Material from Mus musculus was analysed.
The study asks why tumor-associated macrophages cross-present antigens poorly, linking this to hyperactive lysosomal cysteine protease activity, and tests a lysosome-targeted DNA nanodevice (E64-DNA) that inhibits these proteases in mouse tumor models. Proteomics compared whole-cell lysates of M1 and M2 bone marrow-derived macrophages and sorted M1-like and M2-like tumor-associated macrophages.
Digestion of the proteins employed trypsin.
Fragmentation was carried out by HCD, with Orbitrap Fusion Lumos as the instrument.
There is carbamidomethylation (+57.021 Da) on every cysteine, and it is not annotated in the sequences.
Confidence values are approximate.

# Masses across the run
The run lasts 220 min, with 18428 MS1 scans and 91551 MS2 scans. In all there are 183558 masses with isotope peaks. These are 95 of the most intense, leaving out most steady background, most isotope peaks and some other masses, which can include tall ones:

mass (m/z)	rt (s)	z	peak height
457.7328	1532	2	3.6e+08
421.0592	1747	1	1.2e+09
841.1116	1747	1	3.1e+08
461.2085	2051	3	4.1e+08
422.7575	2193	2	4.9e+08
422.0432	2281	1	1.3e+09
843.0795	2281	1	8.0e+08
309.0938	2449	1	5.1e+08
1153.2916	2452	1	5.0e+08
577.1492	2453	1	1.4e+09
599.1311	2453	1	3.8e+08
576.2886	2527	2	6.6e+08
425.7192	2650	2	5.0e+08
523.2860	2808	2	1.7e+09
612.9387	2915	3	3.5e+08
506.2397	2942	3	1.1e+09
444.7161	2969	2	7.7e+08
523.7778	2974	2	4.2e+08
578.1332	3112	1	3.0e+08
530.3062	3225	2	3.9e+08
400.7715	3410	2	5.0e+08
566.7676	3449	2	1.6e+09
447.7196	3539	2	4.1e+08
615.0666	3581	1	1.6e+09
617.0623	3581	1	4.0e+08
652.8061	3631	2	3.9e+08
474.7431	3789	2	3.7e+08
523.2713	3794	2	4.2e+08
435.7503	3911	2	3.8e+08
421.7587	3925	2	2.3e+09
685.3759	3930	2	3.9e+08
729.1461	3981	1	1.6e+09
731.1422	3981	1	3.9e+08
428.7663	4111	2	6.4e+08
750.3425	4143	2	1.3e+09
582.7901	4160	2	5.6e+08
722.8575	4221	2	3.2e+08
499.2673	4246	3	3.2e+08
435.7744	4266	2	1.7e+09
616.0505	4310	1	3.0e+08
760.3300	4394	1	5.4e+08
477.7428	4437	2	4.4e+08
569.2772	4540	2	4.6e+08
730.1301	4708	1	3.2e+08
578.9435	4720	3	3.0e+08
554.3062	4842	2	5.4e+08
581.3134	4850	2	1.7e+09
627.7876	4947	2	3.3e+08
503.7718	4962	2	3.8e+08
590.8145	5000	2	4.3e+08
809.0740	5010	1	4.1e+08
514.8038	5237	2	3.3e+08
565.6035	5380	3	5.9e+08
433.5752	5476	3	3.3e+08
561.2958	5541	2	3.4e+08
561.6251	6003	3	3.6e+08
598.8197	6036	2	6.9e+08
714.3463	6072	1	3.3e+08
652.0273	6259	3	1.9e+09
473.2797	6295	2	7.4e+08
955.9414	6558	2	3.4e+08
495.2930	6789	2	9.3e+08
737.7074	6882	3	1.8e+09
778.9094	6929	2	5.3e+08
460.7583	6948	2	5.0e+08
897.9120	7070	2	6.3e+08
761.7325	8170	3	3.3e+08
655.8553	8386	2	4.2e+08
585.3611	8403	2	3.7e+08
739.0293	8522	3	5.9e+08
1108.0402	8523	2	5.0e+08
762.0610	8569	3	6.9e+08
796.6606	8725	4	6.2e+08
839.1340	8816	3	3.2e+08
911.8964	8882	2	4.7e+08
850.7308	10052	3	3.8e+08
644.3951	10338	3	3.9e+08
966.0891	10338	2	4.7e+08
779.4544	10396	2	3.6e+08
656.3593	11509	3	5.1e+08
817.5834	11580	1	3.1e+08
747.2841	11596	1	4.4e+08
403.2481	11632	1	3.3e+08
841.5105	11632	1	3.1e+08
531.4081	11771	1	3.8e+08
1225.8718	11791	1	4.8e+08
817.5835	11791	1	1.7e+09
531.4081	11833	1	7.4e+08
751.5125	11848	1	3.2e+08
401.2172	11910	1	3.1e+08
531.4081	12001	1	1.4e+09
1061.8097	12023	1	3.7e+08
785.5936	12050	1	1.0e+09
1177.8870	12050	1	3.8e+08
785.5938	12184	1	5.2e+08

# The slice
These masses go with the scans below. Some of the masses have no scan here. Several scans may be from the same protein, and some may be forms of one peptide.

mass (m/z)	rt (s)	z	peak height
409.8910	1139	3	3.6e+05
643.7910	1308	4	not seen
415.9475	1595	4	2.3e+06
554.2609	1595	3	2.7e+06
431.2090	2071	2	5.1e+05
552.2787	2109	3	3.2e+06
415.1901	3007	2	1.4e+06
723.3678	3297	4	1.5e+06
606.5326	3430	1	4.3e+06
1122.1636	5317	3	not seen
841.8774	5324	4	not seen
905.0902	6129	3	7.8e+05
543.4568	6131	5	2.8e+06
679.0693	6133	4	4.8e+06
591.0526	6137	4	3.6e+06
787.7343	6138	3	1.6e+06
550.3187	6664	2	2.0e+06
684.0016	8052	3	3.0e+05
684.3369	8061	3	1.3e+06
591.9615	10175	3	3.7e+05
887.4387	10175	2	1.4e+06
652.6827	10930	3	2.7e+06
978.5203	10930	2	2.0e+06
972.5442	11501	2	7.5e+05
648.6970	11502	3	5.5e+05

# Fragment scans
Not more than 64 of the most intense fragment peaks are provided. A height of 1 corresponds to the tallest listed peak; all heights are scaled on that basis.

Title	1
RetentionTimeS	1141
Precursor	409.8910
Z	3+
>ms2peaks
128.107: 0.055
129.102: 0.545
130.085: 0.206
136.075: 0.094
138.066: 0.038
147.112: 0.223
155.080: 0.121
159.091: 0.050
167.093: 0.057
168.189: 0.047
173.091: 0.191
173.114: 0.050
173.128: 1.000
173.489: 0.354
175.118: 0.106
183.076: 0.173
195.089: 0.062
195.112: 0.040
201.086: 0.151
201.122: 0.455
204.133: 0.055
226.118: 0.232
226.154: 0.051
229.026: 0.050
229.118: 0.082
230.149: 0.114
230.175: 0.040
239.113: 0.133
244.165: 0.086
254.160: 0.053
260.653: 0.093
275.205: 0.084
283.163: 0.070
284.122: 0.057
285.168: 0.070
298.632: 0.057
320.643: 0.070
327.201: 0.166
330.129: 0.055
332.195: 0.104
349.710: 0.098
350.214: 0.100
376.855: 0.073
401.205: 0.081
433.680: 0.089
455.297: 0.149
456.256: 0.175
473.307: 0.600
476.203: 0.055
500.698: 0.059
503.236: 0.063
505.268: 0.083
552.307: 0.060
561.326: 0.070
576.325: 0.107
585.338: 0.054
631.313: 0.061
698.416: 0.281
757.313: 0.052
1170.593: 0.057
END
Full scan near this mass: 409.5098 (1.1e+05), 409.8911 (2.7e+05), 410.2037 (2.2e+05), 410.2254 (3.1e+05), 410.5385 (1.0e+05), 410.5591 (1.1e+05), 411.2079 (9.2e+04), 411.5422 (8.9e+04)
Interpreted peaks: y1-H2O 129.102, y1-NH3 130.085, y1 147.112, int(EA-CO) 173.091, a2 173.128, int(EA-H2O) 183.076, int(EA) 201.086, b2 201.122, int(PQ) 226.118, int(VE) 229.118, int(TK) 230.149, y2 275.205, int(PTK) 327.201, int(EAE) 330.129, y6^2 349.710, b4 401.205, y4-H2O 455.297, y4 473.307, y9-H2O^2 505.268, y6 698.416
Best candidate: TVEAEPQPTKK
Conf.: 0.99
Source protein: 1-phosphatidylinositol 3-phosphate 5-kinase (Pikfyve, Q9Z1T6)

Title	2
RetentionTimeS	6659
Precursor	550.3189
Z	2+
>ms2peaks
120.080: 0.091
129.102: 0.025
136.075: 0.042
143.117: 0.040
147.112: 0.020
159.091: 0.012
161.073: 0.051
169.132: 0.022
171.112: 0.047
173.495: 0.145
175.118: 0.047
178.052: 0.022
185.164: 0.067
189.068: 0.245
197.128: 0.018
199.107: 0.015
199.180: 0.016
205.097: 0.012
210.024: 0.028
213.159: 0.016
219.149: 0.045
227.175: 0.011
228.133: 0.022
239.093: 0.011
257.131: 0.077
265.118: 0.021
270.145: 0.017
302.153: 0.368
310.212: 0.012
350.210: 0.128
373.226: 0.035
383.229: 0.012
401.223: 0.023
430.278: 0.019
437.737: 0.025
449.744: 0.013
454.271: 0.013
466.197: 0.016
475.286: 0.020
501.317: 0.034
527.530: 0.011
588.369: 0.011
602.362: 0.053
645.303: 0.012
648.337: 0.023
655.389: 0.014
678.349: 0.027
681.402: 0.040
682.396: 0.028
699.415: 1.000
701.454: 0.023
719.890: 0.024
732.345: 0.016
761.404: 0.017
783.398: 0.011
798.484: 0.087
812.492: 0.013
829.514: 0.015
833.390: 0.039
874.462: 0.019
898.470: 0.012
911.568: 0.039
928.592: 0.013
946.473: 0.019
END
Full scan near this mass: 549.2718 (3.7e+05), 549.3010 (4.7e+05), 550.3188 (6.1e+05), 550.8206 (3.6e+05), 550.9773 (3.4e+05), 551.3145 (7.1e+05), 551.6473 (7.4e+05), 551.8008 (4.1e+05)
Interpreted peaks: a2 161.073, int(VP-CO) 169.132, int(PT-CO) 171.112, y1 175.118, int(LV-CO) 185.164, b2 189.068, int(VP) 197.128, int(PT) 199.107, int(LV) 213.159, int(PTA) 270.145, b3 302.153, int(LVP) 310.212, y7^2 350.210, a4 373.226, int(PTAL) 383.229, b4 401.223, y4 430.278, y5 501.317, y6 602.362, y7-H2O 681.402, y7-NH3 682.396, y7 699.415, y8 798.484, y9 911.568
Best candidate: GMLVPTALAAR
Conf.: 0.99
Source protein: S-adenosylmethionine-dependent nucleotide dehydratase RSAD2 (Rsad2, Q8CBB9)

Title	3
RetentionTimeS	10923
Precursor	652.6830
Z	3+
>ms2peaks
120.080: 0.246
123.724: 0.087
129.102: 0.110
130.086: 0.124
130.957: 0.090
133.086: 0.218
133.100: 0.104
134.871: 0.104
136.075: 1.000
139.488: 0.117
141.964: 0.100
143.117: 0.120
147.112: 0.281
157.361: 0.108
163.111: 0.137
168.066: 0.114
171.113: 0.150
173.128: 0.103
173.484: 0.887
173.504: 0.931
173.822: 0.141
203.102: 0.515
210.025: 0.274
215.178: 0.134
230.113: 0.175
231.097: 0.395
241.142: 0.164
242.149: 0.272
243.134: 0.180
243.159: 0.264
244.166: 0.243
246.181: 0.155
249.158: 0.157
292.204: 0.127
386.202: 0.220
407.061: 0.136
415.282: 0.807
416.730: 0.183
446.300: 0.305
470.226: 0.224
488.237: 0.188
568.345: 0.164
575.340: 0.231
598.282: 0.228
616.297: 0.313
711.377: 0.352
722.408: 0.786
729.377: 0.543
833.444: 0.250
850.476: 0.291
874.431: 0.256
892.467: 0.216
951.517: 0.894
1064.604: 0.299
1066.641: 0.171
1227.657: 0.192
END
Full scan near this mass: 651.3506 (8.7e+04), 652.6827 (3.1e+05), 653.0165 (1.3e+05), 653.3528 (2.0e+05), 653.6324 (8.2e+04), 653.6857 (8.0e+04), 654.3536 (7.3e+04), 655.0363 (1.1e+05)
Interpreted peaks: Imm-F 120.080, y1-H2O 129.102, y1-NH3 130.086, Imm-Y 136.075, int(GL-CO) 143.117, y1 147.112, int(GL) 171.113, a2 203.102, int(TQ) 230.113, b2 231.097, int(LQ) 242.149, y2 246.181, int(SGLQ) 386.202, y7-H2O^2 416.730, y4 446.300, b5-H2O 470.226, b5 488.237, y5 575.340, b6-H2O 598.282, b6 616.297, b7-H2O 711.377, y6 722.408, b7 729.377, y7-NH3 833.444, y7 850.476, b8-H2O 874.431, y8 951.517, y9 1064.604, y10 1227.657
Best candidate: TESGLQIYLTQFESLVK
Conf.: 0.99
Source protein: Procr protein (Procr, Q8K357)

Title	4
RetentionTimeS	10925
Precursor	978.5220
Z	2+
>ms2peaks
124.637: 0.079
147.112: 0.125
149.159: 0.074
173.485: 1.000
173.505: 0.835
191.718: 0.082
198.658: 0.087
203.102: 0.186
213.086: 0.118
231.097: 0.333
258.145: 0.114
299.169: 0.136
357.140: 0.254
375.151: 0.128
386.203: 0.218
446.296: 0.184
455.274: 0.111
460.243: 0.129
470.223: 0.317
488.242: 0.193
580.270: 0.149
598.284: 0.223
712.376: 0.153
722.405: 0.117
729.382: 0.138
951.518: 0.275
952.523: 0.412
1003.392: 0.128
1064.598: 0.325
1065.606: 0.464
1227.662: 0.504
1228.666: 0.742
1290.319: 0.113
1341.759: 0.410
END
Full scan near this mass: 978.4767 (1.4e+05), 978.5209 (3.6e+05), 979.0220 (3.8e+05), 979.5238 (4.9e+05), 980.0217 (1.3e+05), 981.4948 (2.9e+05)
The same neutral mass as scan 3, in a different charge state and at about the same time. Shared peaks include scan 3's b5, b7, y1, y4, y6, y8, y9 and y10.
Interpreted peaks: y1 147.112, a2 203.102, b2-H2O 213.086, b2 231.097, int(SGL) 258.145, int(GLQ) 299.169, b4-H2O 357.140, b4 375.151, int(SGLQ) 386.203, y4 446.296, a5 460.243, b5-H2O 470.223, b5 488.242, b6-H2O 598.284, y6 722.405, b7 729.382, y8 951.518, y9 1064.598, y10 1227.662, y10 iso1 1228.666
Best candidate: TESGLQIYLTQFESLVK
Conf.: 0.99
Source protein: Procr protein (Procr, Q8K357)

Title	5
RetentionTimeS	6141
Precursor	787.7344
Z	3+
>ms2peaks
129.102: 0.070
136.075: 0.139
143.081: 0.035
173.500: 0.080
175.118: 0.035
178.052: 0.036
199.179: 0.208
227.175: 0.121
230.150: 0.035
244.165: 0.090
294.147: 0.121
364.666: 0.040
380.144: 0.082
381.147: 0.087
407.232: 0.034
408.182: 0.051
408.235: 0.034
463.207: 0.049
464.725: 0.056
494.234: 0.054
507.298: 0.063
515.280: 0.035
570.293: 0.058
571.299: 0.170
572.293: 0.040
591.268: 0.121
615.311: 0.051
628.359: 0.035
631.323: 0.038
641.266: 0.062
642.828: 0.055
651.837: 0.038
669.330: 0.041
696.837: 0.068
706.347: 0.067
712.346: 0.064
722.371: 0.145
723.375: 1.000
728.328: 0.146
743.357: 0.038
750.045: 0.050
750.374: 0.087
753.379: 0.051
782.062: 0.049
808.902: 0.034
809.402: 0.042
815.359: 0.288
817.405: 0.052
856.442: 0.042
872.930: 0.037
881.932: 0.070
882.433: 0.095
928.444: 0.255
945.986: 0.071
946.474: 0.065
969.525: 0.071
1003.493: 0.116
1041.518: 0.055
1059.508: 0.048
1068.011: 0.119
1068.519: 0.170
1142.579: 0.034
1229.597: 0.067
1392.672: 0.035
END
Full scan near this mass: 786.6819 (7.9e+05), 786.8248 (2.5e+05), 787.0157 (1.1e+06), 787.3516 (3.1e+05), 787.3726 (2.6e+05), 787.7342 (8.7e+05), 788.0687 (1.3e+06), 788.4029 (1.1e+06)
Interpreted peaks: Imm-Y 136.075, y1 175.118, a2 199.179, b2 227.175, y5^2 364.666, y6^2 408.182, y3 463.207, y7^2 464.725, y4 591.268, y10^2 615.311, b11-H2O^2 651.837, y16^3 669.330, y11^2 696.837, y17^3 712.346, y5 728.328, y18^3 750.045, y18^3 iso1 750.374, y12^2 753.379, p-NH3^3 782.062, y13-NH3^2 808.902, y13-NH3^2 iso1 809.402, y6 815.359, y13^2 817.405, b7 856.442, y14-H2O^2 872.930, y14^2 881.932, y14^2 iso1 882.433, y7 928.444, y15^2 945.986, b8 969.525, y16^2 1003.493, y8 1041.518, y17-NH3^2 1059.508, y17^2 1068.011, y17^2 iso1 1068.519, y9 1142.579, y10 1229.597, y11 1392.672
Best candidate: LLEDKEQLYSTILSHQCQR
Conf.: 0.99
Source protein: G-protein-signaling modulator 3 (Gpsm3, Q3U1Z5)

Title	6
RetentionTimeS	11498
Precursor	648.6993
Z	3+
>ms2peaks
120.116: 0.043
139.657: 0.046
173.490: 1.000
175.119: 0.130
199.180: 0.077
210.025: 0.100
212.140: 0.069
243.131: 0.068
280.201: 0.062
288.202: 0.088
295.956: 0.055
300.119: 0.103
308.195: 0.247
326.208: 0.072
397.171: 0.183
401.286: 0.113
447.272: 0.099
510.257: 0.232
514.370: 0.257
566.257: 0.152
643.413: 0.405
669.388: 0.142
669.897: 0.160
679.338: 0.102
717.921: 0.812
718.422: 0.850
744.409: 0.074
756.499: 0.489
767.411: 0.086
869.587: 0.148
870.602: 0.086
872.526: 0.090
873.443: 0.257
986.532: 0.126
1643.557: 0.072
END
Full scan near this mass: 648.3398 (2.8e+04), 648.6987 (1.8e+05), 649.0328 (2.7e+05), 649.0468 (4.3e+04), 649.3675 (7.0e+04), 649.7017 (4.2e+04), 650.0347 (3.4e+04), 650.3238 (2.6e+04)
Interpreted peaks: y1 175.119, int(EL) 243.131, y2 288.202, b3 300.119, int(PPL) 308.195, b4 397.171, y3 401.286, b5 510.257, y4 514.370, int(PPGGQE) 566.257, y5 643.413, y12^2 669.388, y13^2 717.921, y13^2 iso1 718.422, y6 756.499, y7 869.587
Best candidate: SDPPLPPGGQELLELLLR
Conf.: 0.99
Source protein: G-protein-signaling modulator 3 (Gpsm3, Q3U1Z5)

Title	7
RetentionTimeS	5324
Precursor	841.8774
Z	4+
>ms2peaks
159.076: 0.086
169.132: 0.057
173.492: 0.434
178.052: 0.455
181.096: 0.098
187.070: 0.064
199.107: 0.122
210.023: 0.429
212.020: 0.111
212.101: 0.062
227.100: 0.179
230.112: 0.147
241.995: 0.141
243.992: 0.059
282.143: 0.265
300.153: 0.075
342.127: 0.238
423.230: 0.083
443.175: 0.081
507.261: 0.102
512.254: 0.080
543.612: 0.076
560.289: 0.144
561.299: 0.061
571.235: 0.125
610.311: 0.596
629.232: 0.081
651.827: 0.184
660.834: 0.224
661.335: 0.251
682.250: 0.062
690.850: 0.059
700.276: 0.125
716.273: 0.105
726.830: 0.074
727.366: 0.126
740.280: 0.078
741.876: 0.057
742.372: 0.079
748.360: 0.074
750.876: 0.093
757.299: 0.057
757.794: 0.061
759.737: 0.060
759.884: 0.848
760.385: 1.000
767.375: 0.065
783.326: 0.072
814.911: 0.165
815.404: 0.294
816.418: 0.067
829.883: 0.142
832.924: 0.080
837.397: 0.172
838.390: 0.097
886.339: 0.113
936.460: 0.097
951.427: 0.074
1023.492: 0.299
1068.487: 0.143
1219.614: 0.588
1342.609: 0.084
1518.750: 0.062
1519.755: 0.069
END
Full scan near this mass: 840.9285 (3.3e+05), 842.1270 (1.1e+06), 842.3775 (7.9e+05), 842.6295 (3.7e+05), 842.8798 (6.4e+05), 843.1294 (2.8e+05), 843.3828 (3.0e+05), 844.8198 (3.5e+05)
Interpreted peaks: a2 159.076, int(PT-H2O) 181.096, b2 187.070, int(PT) 199.107, int(TQ-H2O) 212.101, int(EP) 227.100, int(TQ) 230.112, int(PTT-H2O) 282.143, int(PTT) 300.153, int(PED) 342.127, y3 423.230, int(PEDT) 443.175, y8^2 512.254, y4 560.289, int(PEDTQ) 571.235, y10^2 610.311, b6 629.232, y11-H2O^2 651.827, y11^2 660.834, y11^2 iso1 661.335, int(PEDTQE) 700.276, b7-NH3 740.280, y13-H2O^2 750.876, b7 757.299, y13^2 759.884, y13^2 iso1 760.385, y14-H2O^2 814.911, y14-NH3^2 815.404, y6 837.397, b8 886.339, y7 936.460, y8 1023.492, y10 1219.614, y13 1518.750, y13 iso1 1519.755
Best candidate: GEPEDTQETQEDGNSTQPTTPVSVNYHFTR
Conf.: 0.90
Source protein: S-adenosylmethionine-dependent nucleotide dehydratase RSAD2 (Rsad2, Q8CBB9)

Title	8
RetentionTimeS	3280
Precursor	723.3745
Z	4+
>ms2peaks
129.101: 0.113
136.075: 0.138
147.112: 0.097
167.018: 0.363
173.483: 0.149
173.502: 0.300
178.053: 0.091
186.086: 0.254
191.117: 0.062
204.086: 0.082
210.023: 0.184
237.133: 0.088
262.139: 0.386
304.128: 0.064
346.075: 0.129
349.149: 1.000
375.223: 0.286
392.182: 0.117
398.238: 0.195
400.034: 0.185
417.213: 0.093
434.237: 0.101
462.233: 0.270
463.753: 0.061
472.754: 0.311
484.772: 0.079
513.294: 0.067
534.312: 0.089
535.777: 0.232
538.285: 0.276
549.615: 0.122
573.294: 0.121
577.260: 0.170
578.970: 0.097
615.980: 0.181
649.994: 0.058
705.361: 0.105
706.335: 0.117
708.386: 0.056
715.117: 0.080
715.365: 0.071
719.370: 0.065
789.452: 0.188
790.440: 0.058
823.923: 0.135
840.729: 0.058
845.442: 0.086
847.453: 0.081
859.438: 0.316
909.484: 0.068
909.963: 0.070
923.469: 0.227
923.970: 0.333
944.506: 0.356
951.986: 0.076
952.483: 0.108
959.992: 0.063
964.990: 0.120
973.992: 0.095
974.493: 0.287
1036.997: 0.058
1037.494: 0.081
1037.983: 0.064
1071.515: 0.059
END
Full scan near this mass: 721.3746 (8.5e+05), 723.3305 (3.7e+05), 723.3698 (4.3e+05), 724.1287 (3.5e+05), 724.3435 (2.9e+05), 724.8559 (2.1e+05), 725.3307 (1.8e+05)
Interpreted peaks: y1-H2O 129.101, y1 147.112, y10-H2O^2 463.753, y10^2 472.754, b15^3 549.615, b16^3 573.294, b17^3 615.980, b15^2 823.923, y9 847.453, b16^2 859.438, b17^2 923.469, b17^2 iso1 923.970, y10 944.506, b18-H2O^2 964.990, b18^2 973.992
Best candidate: AQRPSQVHGLRDETAAQTPGSGEAVLSK
Conf.: 0.90
Source protein: Transport and Golgi organization protein 1 homolog (Mia3, Q8BI84)

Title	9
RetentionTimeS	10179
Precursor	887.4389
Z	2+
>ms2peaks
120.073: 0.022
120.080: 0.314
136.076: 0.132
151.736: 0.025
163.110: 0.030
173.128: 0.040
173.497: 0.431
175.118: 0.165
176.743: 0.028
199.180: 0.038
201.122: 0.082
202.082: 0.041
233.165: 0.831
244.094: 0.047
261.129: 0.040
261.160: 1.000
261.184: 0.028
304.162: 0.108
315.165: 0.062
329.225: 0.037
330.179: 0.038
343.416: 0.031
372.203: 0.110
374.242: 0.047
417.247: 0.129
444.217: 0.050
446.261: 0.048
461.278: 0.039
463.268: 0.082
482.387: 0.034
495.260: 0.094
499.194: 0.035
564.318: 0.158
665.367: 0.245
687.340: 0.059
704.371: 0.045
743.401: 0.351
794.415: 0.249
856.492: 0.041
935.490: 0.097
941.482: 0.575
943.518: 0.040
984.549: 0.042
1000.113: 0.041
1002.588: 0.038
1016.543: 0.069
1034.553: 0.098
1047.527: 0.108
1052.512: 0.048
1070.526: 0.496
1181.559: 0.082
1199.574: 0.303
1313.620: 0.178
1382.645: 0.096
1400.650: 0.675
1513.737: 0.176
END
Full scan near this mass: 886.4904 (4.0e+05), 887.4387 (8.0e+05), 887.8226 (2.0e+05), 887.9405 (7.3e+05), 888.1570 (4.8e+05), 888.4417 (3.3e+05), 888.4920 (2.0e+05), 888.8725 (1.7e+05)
Interpreted peaks: Imm-F 120.080, y1 175.118, a2 233.165, int(NE) 244.094, b2 261.160, y2 304.162, b3 374.242, y3 417.247, b4 461.278, y4 564.318, y5 665.367, b6-NH3 687.340, b6 704.371, y6 794.415, y7 941.482, y8-H2O 1052.512, y8 1070.526, y9-H2O 1181.559, y9 1199.574, y10 1313.620, y11-H2O 1382.645, y11 1400.650, y12 1513.737
Best candidate: FLISNEEFETFLER
Conf.: 0.99
Source protein: S-adenosylmethionine-dependent nucleotide dehydratase RSAD2 (Rsad2, Q8CBB9)

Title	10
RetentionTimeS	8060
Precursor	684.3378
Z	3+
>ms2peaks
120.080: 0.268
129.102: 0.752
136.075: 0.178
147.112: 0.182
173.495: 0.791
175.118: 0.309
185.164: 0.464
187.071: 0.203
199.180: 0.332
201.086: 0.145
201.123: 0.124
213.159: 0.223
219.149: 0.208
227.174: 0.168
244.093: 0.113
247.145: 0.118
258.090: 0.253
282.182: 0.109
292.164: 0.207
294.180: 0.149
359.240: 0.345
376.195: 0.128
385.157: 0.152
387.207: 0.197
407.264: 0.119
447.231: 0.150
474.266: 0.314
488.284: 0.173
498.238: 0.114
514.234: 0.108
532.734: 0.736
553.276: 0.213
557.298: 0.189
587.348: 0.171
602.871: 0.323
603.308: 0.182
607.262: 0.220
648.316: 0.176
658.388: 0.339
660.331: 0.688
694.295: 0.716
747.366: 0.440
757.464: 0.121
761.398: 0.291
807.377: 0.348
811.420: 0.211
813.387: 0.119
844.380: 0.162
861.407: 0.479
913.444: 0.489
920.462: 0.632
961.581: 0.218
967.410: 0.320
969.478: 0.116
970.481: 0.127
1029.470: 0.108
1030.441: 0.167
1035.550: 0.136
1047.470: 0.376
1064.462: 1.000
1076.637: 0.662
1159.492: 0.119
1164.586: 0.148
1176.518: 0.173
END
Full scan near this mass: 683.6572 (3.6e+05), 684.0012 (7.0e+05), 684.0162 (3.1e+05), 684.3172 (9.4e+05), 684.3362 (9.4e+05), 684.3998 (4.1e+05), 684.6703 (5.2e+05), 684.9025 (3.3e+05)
Interpreted peaks: Imm-F 120.080, y1 175.118, a2 219.149, b2 247.145, y3 359.240, int(CLL) 387.207, y4 474.266, y5 603.308, b5 648.316, y6 660.331, y7 747.366, b6 761.398, y8-NH3 844.380, y8 861.407, y10-H2O 1029.470, y10-NH3 1030.441, y10 1047.470, y11-NH3 1159.492, y11 1176.518
Best candidate: VFQCLLIEGENSGEDALR picked at isotope +1
Conf.: 0.99
Source protein: S-adenosylmethionine-dependent nucleotide dehydratase RSAD2 (Rsad2, Q8CBB9)

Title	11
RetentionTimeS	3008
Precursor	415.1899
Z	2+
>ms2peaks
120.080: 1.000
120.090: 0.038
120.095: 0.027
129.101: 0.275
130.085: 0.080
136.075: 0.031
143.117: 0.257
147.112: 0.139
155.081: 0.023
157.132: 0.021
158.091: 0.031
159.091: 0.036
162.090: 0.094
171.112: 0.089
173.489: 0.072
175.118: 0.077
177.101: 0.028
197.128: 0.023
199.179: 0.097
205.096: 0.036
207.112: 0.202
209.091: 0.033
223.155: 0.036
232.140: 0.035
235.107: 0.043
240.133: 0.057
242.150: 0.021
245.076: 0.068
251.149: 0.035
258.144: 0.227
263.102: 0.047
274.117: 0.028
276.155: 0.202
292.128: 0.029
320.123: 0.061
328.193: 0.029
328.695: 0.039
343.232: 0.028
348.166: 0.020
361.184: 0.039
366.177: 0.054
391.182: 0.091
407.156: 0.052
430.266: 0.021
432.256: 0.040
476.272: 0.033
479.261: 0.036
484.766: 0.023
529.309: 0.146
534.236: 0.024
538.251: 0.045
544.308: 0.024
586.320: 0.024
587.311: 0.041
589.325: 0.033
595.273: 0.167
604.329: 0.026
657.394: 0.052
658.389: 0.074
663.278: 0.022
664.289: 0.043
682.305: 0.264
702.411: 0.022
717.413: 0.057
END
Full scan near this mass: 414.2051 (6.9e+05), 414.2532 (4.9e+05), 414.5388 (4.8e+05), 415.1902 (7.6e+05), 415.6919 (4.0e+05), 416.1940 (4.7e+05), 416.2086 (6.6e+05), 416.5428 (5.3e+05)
Interpreted peaks: Imm-F 120.080, y1-H2O 129.101, y1-NH3 130.085, y1 147.112, int(GF-CO) 177.101, int(GF) 205.096, a2 207.112, b2 235.107, int(DE) 245.076, y2-H2O 258.144, int(FD) 263.102, b3-H2O 274.117, y2 276.155, b3 292.128, int(GFD) 320.123, y3 391.182, int(SGFD) 407.156, y4 538.251, y5 595.273, y6-H2O 664.289, y6 682.305
Best candidate: FSGFDEK
Conf.: 0.99
Source protein: S-adenosylmethionine-dependent nucleotide dehydratase RSAD2 (Rsad2, Q8CBB9)

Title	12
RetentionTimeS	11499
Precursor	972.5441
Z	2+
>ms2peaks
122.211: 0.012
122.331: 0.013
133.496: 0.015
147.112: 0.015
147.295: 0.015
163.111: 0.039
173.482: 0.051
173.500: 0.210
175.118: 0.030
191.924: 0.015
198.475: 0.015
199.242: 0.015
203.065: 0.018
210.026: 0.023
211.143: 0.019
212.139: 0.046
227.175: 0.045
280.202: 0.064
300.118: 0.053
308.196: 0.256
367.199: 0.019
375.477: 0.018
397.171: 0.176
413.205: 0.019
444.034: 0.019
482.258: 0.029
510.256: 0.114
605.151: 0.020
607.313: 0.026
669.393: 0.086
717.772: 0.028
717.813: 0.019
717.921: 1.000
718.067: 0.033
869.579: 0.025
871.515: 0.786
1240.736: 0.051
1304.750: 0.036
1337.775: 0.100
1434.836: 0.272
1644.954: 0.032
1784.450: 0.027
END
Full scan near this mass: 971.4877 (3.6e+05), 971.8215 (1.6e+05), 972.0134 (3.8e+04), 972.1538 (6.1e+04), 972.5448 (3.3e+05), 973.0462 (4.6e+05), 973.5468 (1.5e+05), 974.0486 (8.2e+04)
The same neutral mass as scan 6, in a different charge state and at about the same time. Recurring here: scan 6's b3, b4, b5, y1, y7, y12^2 and y13^2.
Interpreted peaks: y1 175.118, b2 203.065, int(PL) 211.143, int(LL) 227.175, b3 300.118, int(PPL) 308.196, b4 397.171, a5 482.258, b5 510.256, b6 607.313, y12^2 669.393, y13^2 717.921, y7 869.579, y16^2 871.515, y11 1240.736, y12 1337.775, y13 1434.836, y15 1644.954
Best candidate: SDPPLPPGGQELLELLLR
Conf.: 0.90
Source protein: G-protein-signaling modulator 3 (Gpsm3, Q3U1Z5)

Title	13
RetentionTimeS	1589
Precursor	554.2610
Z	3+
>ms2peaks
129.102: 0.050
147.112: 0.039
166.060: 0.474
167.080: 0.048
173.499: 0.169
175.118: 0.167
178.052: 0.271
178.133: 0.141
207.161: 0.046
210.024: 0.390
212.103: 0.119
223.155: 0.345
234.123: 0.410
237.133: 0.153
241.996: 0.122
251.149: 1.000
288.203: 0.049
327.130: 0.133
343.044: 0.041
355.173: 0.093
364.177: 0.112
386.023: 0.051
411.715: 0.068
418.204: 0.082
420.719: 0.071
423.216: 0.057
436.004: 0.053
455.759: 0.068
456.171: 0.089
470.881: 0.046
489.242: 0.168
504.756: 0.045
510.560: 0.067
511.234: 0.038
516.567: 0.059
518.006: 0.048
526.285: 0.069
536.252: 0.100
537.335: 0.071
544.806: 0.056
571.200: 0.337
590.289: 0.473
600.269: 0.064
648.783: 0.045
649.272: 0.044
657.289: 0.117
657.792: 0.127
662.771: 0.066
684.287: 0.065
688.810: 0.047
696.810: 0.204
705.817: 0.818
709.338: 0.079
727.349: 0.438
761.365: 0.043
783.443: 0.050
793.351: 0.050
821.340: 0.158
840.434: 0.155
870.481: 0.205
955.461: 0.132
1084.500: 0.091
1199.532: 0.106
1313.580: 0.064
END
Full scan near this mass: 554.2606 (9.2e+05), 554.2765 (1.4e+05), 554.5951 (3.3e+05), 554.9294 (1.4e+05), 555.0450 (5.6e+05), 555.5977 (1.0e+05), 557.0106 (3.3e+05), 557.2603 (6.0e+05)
Interpreted peaks: y1 175.118, int(PN) 212.103, a2 223.155, b2 251.149, int(PND) 327.130, y6-H2O^2 355.173, y6^2 364.177, y7-H2O^2 411.715, y3 418.204, y7^2 420.719, int(PNDE) 456.171, y12^3 470.881, y4 489.242, y13^3 516.567, b9^2 536.252, int(PNDED) 571.200, y5 590.289, y10^2 600.269, y11-NH3^2 648.783, y11^2 657.289, y11^2 iso1 657.792, int(PNDEDI) 684.287, y12-H2O^2 696.810, y12^2 705.817, y6-H2O 709.338, y6 727.349, a7 793.351, b7 821.340, y7 840.434, y8 955.461, y9 1084.500, y10 1199.532, y11 1313.580
Best candidate: LHPNDEDIHTANER
Conf.: 0.99
Source protein: Argininosuccinate lyase (Asl, Q91YI0)

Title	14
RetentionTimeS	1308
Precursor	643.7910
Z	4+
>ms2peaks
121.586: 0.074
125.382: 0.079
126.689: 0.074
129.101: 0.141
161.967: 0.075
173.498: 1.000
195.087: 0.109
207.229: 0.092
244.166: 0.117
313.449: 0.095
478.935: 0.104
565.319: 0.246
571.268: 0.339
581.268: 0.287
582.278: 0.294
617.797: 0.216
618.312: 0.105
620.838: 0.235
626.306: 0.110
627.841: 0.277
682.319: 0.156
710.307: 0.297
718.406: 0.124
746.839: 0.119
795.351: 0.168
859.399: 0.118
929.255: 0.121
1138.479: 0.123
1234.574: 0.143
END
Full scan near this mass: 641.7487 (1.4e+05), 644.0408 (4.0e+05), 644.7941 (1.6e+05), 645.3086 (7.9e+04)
Interpreted peaks: y1-H2O 129.101, b2 195.087, y2 244.166, b6 581.268, y12^2 582.278, y13^2 617.797, y14^2 682.319, b7 710.307, y7 718.406, y15^2 746.839, y16-NH3^2 795.351
Best candidate: GHEGSLEQQNEEAGDSGEGTSTKPK
Conf.: 0.90
Source protein: Procr protein (Procr, Q8K357)

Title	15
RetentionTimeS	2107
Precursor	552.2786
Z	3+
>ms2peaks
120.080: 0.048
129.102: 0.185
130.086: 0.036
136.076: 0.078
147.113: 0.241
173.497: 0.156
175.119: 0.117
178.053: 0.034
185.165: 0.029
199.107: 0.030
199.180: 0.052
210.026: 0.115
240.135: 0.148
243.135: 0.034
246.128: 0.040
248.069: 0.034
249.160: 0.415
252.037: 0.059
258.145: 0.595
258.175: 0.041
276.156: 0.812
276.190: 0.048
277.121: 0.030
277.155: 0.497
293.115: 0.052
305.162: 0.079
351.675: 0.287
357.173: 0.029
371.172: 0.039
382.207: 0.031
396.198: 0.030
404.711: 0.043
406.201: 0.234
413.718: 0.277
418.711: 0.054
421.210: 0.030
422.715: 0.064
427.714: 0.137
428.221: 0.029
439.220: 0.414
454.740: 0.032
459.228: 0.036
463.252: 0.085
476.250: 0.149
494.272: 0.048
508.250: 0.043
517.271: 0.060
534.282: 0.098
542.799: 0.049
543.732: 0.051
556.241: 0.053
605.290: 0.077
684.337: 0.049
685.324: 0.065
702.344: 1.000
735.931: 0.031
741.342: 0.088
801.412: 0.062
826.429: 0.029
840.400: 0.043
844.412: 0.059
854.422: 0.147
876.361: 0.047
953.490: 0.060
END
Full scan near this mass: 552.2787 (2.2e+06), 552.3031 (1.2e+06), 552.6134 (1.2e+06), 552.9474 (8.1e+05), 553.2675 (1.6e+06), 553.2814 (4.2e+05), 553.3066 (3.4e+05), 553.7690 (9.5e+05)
Interpreted peaks: y1-H2O 129.102, y1-NH3 130.086, y1 147.113, y2-NH3 258.145, y6^2 351.675, b6^2 371.172, b7-H2O^2 418.711, b7^2 427.714, y4 476.250, b4 494.272, int(PESNQ) 556.241, y5 605.290, y6-H2O 684.337, y6 702.344, b6 741.342, y7 801.412, a7 826.429, b7 854.422, b8 953.490
Best candidate: HKEVSCLVPESNQK
Conf.: 0.99
Source protein: S-adenosylmethionine-dependent nucleotide dehydratase RSAD2 (Rsad2, Q8CBB9)

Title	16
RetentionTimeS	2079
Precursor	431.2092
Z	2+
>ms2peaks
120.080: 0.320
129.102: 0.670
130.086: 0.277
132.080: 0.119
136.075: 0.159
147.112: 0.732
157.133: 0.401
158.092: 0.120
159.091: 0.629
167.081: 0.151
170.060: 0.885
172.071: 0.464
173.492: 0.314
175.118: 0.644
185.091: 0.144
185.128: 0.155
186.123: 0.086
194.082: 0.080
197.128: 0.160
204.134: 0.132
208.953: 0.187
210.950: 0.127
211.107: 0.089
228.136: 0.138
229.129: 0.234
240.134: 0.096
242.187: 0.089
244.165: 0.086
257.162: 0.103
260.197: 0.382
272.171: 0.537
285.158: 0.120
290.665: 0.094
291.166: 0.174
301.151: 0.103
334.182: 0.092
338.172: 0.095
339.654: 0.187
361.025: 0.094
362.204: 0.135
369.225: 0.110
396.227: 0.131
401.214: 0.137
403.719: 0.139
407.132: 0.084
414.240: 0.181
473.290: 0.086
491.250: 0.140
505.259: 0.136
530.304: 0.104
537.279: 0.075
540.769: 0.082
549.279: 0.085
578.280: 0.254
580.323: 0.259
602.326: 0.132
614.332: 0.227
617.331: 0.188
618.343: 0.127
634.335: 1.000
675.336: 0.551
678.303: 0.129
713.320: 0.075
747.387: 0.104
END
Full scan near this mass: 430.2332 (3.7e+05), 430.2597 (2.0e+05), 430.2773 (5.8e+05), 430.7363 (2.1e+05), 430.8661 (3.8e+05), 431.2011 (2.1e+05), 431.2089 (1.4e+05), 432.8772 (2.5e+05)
Interpreted peaks: y1-H2O 129.102, y1-NH3 130.086, y1 147.112, Imm-W 159.091, y2-H2O 186.123, y2 204.134, y3 291.166, y7^2 338.172, y4 362.204, y5 491.250, y6 578.280, y7 675.336
Best candidate: WPSEASGK
Conf.: 0.99
Source protein: Transport and Golgi organization protein 1 homolog (Mia3, Q8BI84)

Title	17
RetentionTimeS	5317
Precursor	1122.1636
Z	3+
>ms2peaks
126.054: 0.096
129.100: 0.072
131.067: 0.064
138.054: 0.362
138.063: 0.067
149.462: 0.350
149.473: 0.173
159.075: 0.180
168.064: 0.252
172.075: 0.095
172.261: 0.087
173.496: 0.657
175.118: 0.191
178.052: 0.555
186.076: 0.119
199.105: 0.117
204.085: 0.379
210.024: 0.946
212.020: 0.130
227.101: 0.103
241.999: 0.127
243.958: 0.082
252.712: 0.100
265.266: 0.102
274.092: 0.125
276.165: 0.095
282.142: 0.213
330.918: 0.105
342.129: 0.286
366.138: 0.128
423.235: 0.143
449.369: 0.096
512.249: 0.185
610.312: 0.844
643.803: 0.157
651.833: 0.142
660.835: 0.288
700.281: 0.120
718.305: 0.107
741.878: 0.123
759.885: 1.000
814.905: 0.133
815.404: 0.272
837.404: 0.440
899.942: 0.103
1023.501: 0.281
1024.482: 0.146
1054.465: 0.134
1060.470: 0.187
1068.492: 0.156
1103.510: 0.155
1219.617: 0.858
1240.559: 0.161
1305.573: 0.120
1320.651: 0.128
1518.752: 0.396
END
Same neutral mass as scan 7, in a different charge state and at about the same time. Shared peaks include scan 7's y6, y8, y8^2, y10, y10^2, y11^2, y13 and y13^2.
Interpreted peaks: a2 159.075, y1 175.118, int(PT) 199.105, int(EP) 227.101, y2 276.165, int(PED) 342.129, y3 423.235, y8^2 512.249, y10^2 610.312, y11-H2O^2 651.833, y11^2 660.835, y13^2 759.885, y14-H2O^2 814.905, y14-NH3^2 815.404, y6 837.404, y8 1023.501, y10 1219.617, y11 1320.651, y13 1518.752
Best candidate: GEPEDTQETQEDGNSTQPTTPVSVNYHFTR
Conf.: 0.90
Source protein: S-adenosylmethionine-dependent nucleotide dehydratase RSAD2 (Rsad2, Q8CBB9)

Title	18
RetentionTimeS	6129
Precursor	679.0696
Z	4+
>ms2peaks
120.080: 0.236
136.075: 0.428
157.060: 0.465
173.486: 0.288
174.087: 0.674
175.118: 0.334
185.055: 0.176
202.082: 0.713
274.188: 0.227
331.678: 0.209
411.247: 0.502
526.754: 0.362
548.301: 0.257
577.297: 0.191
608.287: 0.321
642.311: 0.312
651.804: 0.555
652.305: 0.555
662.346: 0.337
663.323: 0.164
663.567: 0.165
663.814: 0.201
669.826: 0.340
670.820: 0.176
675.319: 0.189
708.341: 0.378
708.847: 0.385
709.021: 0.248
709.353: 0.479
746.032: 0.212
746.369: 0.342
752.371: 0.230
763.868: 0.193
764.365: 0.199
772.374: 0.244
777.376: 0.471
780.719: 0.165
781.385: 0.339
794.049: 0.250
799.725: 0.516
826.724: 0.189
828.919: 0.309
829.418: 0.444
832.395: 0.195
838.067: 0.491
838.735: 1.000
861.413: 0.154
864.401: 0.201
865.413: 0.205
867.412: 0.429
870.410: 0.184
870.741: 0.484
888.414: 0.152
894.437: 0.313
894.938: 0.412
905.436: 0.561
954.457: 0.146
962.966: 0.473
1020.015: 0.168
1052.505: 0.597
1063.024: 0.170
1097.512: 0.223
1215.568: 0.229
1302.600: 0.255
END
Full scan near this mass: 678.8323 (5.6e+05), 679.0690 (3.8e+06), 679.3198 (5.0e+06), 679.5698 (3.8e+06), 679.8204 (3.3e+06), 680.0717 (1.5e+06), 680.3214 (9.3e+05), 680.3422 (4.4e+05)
Interpreted peaks: Imm-F 120.080, Imm-Y 136.075, a2 174.087, y1 175.118, b2-NH3 185.055, b2 202.082, y2 274.188, y5^2 331.678, y3 411.247, y8^2 526.754, y4 548.301, y9^2 608.287, y15^3 642.311, y10^2 651.804, y10^2 iso1 652.305, y5 662.346, y11^2 708.341, y11^2 iso1 708.847, y17^3 709.021, y17^3 iso1 709.353, y12-NH3^2 763.868, y12-NH3^2 iso1 764.365, y12^2 772.374, y6 777.376, y19^3 780.719, y20^3 799.725, y13^2 828.919, y13^2 iso1 829.418, y21^3 838.067, y7-NH3 888.414, y14^2 894.437, y14^2 iso1 894.938, y7 905.436, y15-NH3^2 954.457, y15^2 962.966, y8 1052.505, y17^2 1063.024, y9 1215.568, y10 1302.600
Best candidate: NSDGSQSLHMLQISYFQDNHHVR
Conf.: 0.99
Source protein: Procr protein (Procr, Q8K357)

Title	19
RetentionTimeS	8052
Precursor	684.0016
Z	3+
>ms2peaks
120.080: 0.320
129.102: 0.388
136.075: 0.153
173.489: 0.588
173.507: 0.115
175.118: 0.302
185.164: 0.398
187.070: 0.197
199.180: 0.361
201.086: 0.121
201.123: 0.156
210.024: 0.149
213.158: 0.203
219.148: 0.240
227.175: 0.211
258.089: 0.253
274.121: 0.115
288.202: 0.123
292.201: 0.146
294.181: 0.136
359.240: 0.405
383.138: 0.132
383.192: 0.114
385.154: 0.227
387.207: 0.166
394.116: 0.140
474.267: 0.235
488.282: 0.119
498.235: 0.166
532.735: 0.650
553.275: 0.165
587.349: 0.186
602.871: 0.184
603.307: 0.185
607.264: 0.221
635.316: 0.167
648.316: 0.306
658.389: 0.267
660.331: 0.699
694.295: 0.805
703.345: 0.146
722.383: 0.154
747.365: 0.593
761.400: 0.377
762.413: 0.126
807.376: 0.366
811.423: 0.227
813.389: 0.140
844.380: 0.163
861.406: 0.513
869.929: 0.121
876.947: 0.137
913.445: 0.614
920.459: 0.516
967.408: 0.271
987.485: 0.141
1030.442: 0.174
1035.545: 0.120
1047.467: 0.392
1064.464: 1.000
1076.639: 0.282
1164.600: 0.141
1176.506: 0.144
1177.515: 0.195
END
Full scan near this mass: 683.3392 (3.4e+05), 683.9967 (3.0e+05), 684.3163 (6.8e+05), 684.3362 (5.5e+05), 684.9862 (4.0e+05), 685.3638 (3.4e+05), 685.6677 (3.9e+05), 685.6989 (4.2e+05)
Interpreted peaks: Imm-F 120.080, y1 175.118, a2 219.148, y2 288.202, y3 359.240, int(CLL) 387.207, y4 474.267, y5 603.307, b5 648.316, y6 660.331, y7 747.365, b6 761.400, y8-NH3 844.380, y8 861.406, y10-NH3 1030.442, y10 1047.467, y11 1176.506, y11 iso1 1177.515
Best candidate: VFQCLLIEGENSGEDALR
Conf.: 0.99
Source protein: S-adenosylmethionine-dependent nucleotide dehydratase RSAD2 (Rsad2, Q8CBB9)
Probably co-isolated: EAMSLVENLPCISCASNR/3 at m/z 684.32, with b2 201.086, y5 607.264, y6 694.295, y7 807.376, y8 967.408, b9 987.485, y9 1064.464

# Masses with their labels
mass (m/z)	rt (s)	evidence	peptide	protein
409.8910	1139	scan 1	TVEAEPQPTKK	Pikfyve
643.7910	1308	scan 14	GHEGSLEQQNEEAGDSGEGTSTKPK	Procr
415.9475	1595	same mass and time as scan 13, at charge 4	LHPNDEDIHTANER	Asl
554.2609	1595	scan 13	LHPNDEDIHTANER	Asl
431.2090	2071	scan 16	WPSEASGK	Mia3
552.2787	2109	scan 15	HKEVSCLVPESNQK	Rsad2
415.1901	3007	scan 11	FSGFDEK	Rsad2
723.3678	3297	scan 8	AQRPSQVHGLRDETAAQTPGSGEAVLSK	Mia3
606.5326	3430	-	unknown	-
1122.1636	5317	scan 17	GEPEDTQETQEDGNSTQPTTPVSVNYHFTR	Rsad2
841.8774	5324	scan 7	GEPEDTQETQEDGNSTQPTTPVSVNYHFTR	Rsad2
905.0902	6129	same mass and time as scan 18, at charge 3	NSDGSQSLHMLQISYFQDNHHVR	Procr
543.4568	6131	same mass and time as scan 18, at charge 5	NSDGSQSLHMLQISYFQDNHHVR	Procr
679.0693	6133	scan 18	NSDGSQSLHMLQISYFQDNHHVR	Procr
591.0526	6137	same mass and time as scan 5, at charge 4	LLEDKEQLYSTILSHQCQR	Gpsm3
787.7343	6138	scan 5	LLEDKEQLYSTILSHQCQR	Gpsm3
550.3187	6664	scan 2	GMLVPTALAAR	Rsad2
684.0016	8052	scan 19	VFQCLLIEGENSGEDALR	Rsad2
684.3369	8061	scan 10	VFQCLLIEGENSGEDALR picked at isotope +1	Rsad2
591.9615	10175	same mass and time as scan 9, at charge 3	FLISNEEFETFLER	Rsad2
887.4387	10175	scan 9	FLISNEEFETFLER	Rsad2
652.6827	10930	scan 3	TESGLQIYLTQFESLVK	Procr
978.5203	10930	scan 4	TESGLQIYLTQFESLVK	Procr
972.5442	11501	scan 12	SDPPLPPGGQELLELLLR	Gpsm3
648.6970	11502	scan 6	SDPPLPPGGQELLELLLR	Gpsm3

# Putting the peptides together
- Scans 2, 7, 9, 10, 11, 15, 17 and 19: 6 peptides of S-adenosylmethionine-dependent nucleotide dehydratase RSAD2 (Rsad2, Q8CBB9). These scans cover residues 2-12, 53-82, 248-265, 270-297 and 336-342 of its 362 residues.
- Scans 3, 4, 14 and 18: 3 peptides of Procr protein (Procr, Q8K357). These scans cover residues 20-42, 81-97 and 226-250 of its 256 residues.
- Scans 5, 6 and 12: 2 peptides of G-protein-signaling modulator 3 (Gpsm3, Q3U1Z5). These scans cover residues 99-117 and 123-140 of its 159 residues.
- Scans 8 and 16: 2 peptides of Transport and Golgi organization protein 1 homolog (Mia3, Q8BI84). These scans cover residues 800-827 and 1743-1750 of its 1930 residues.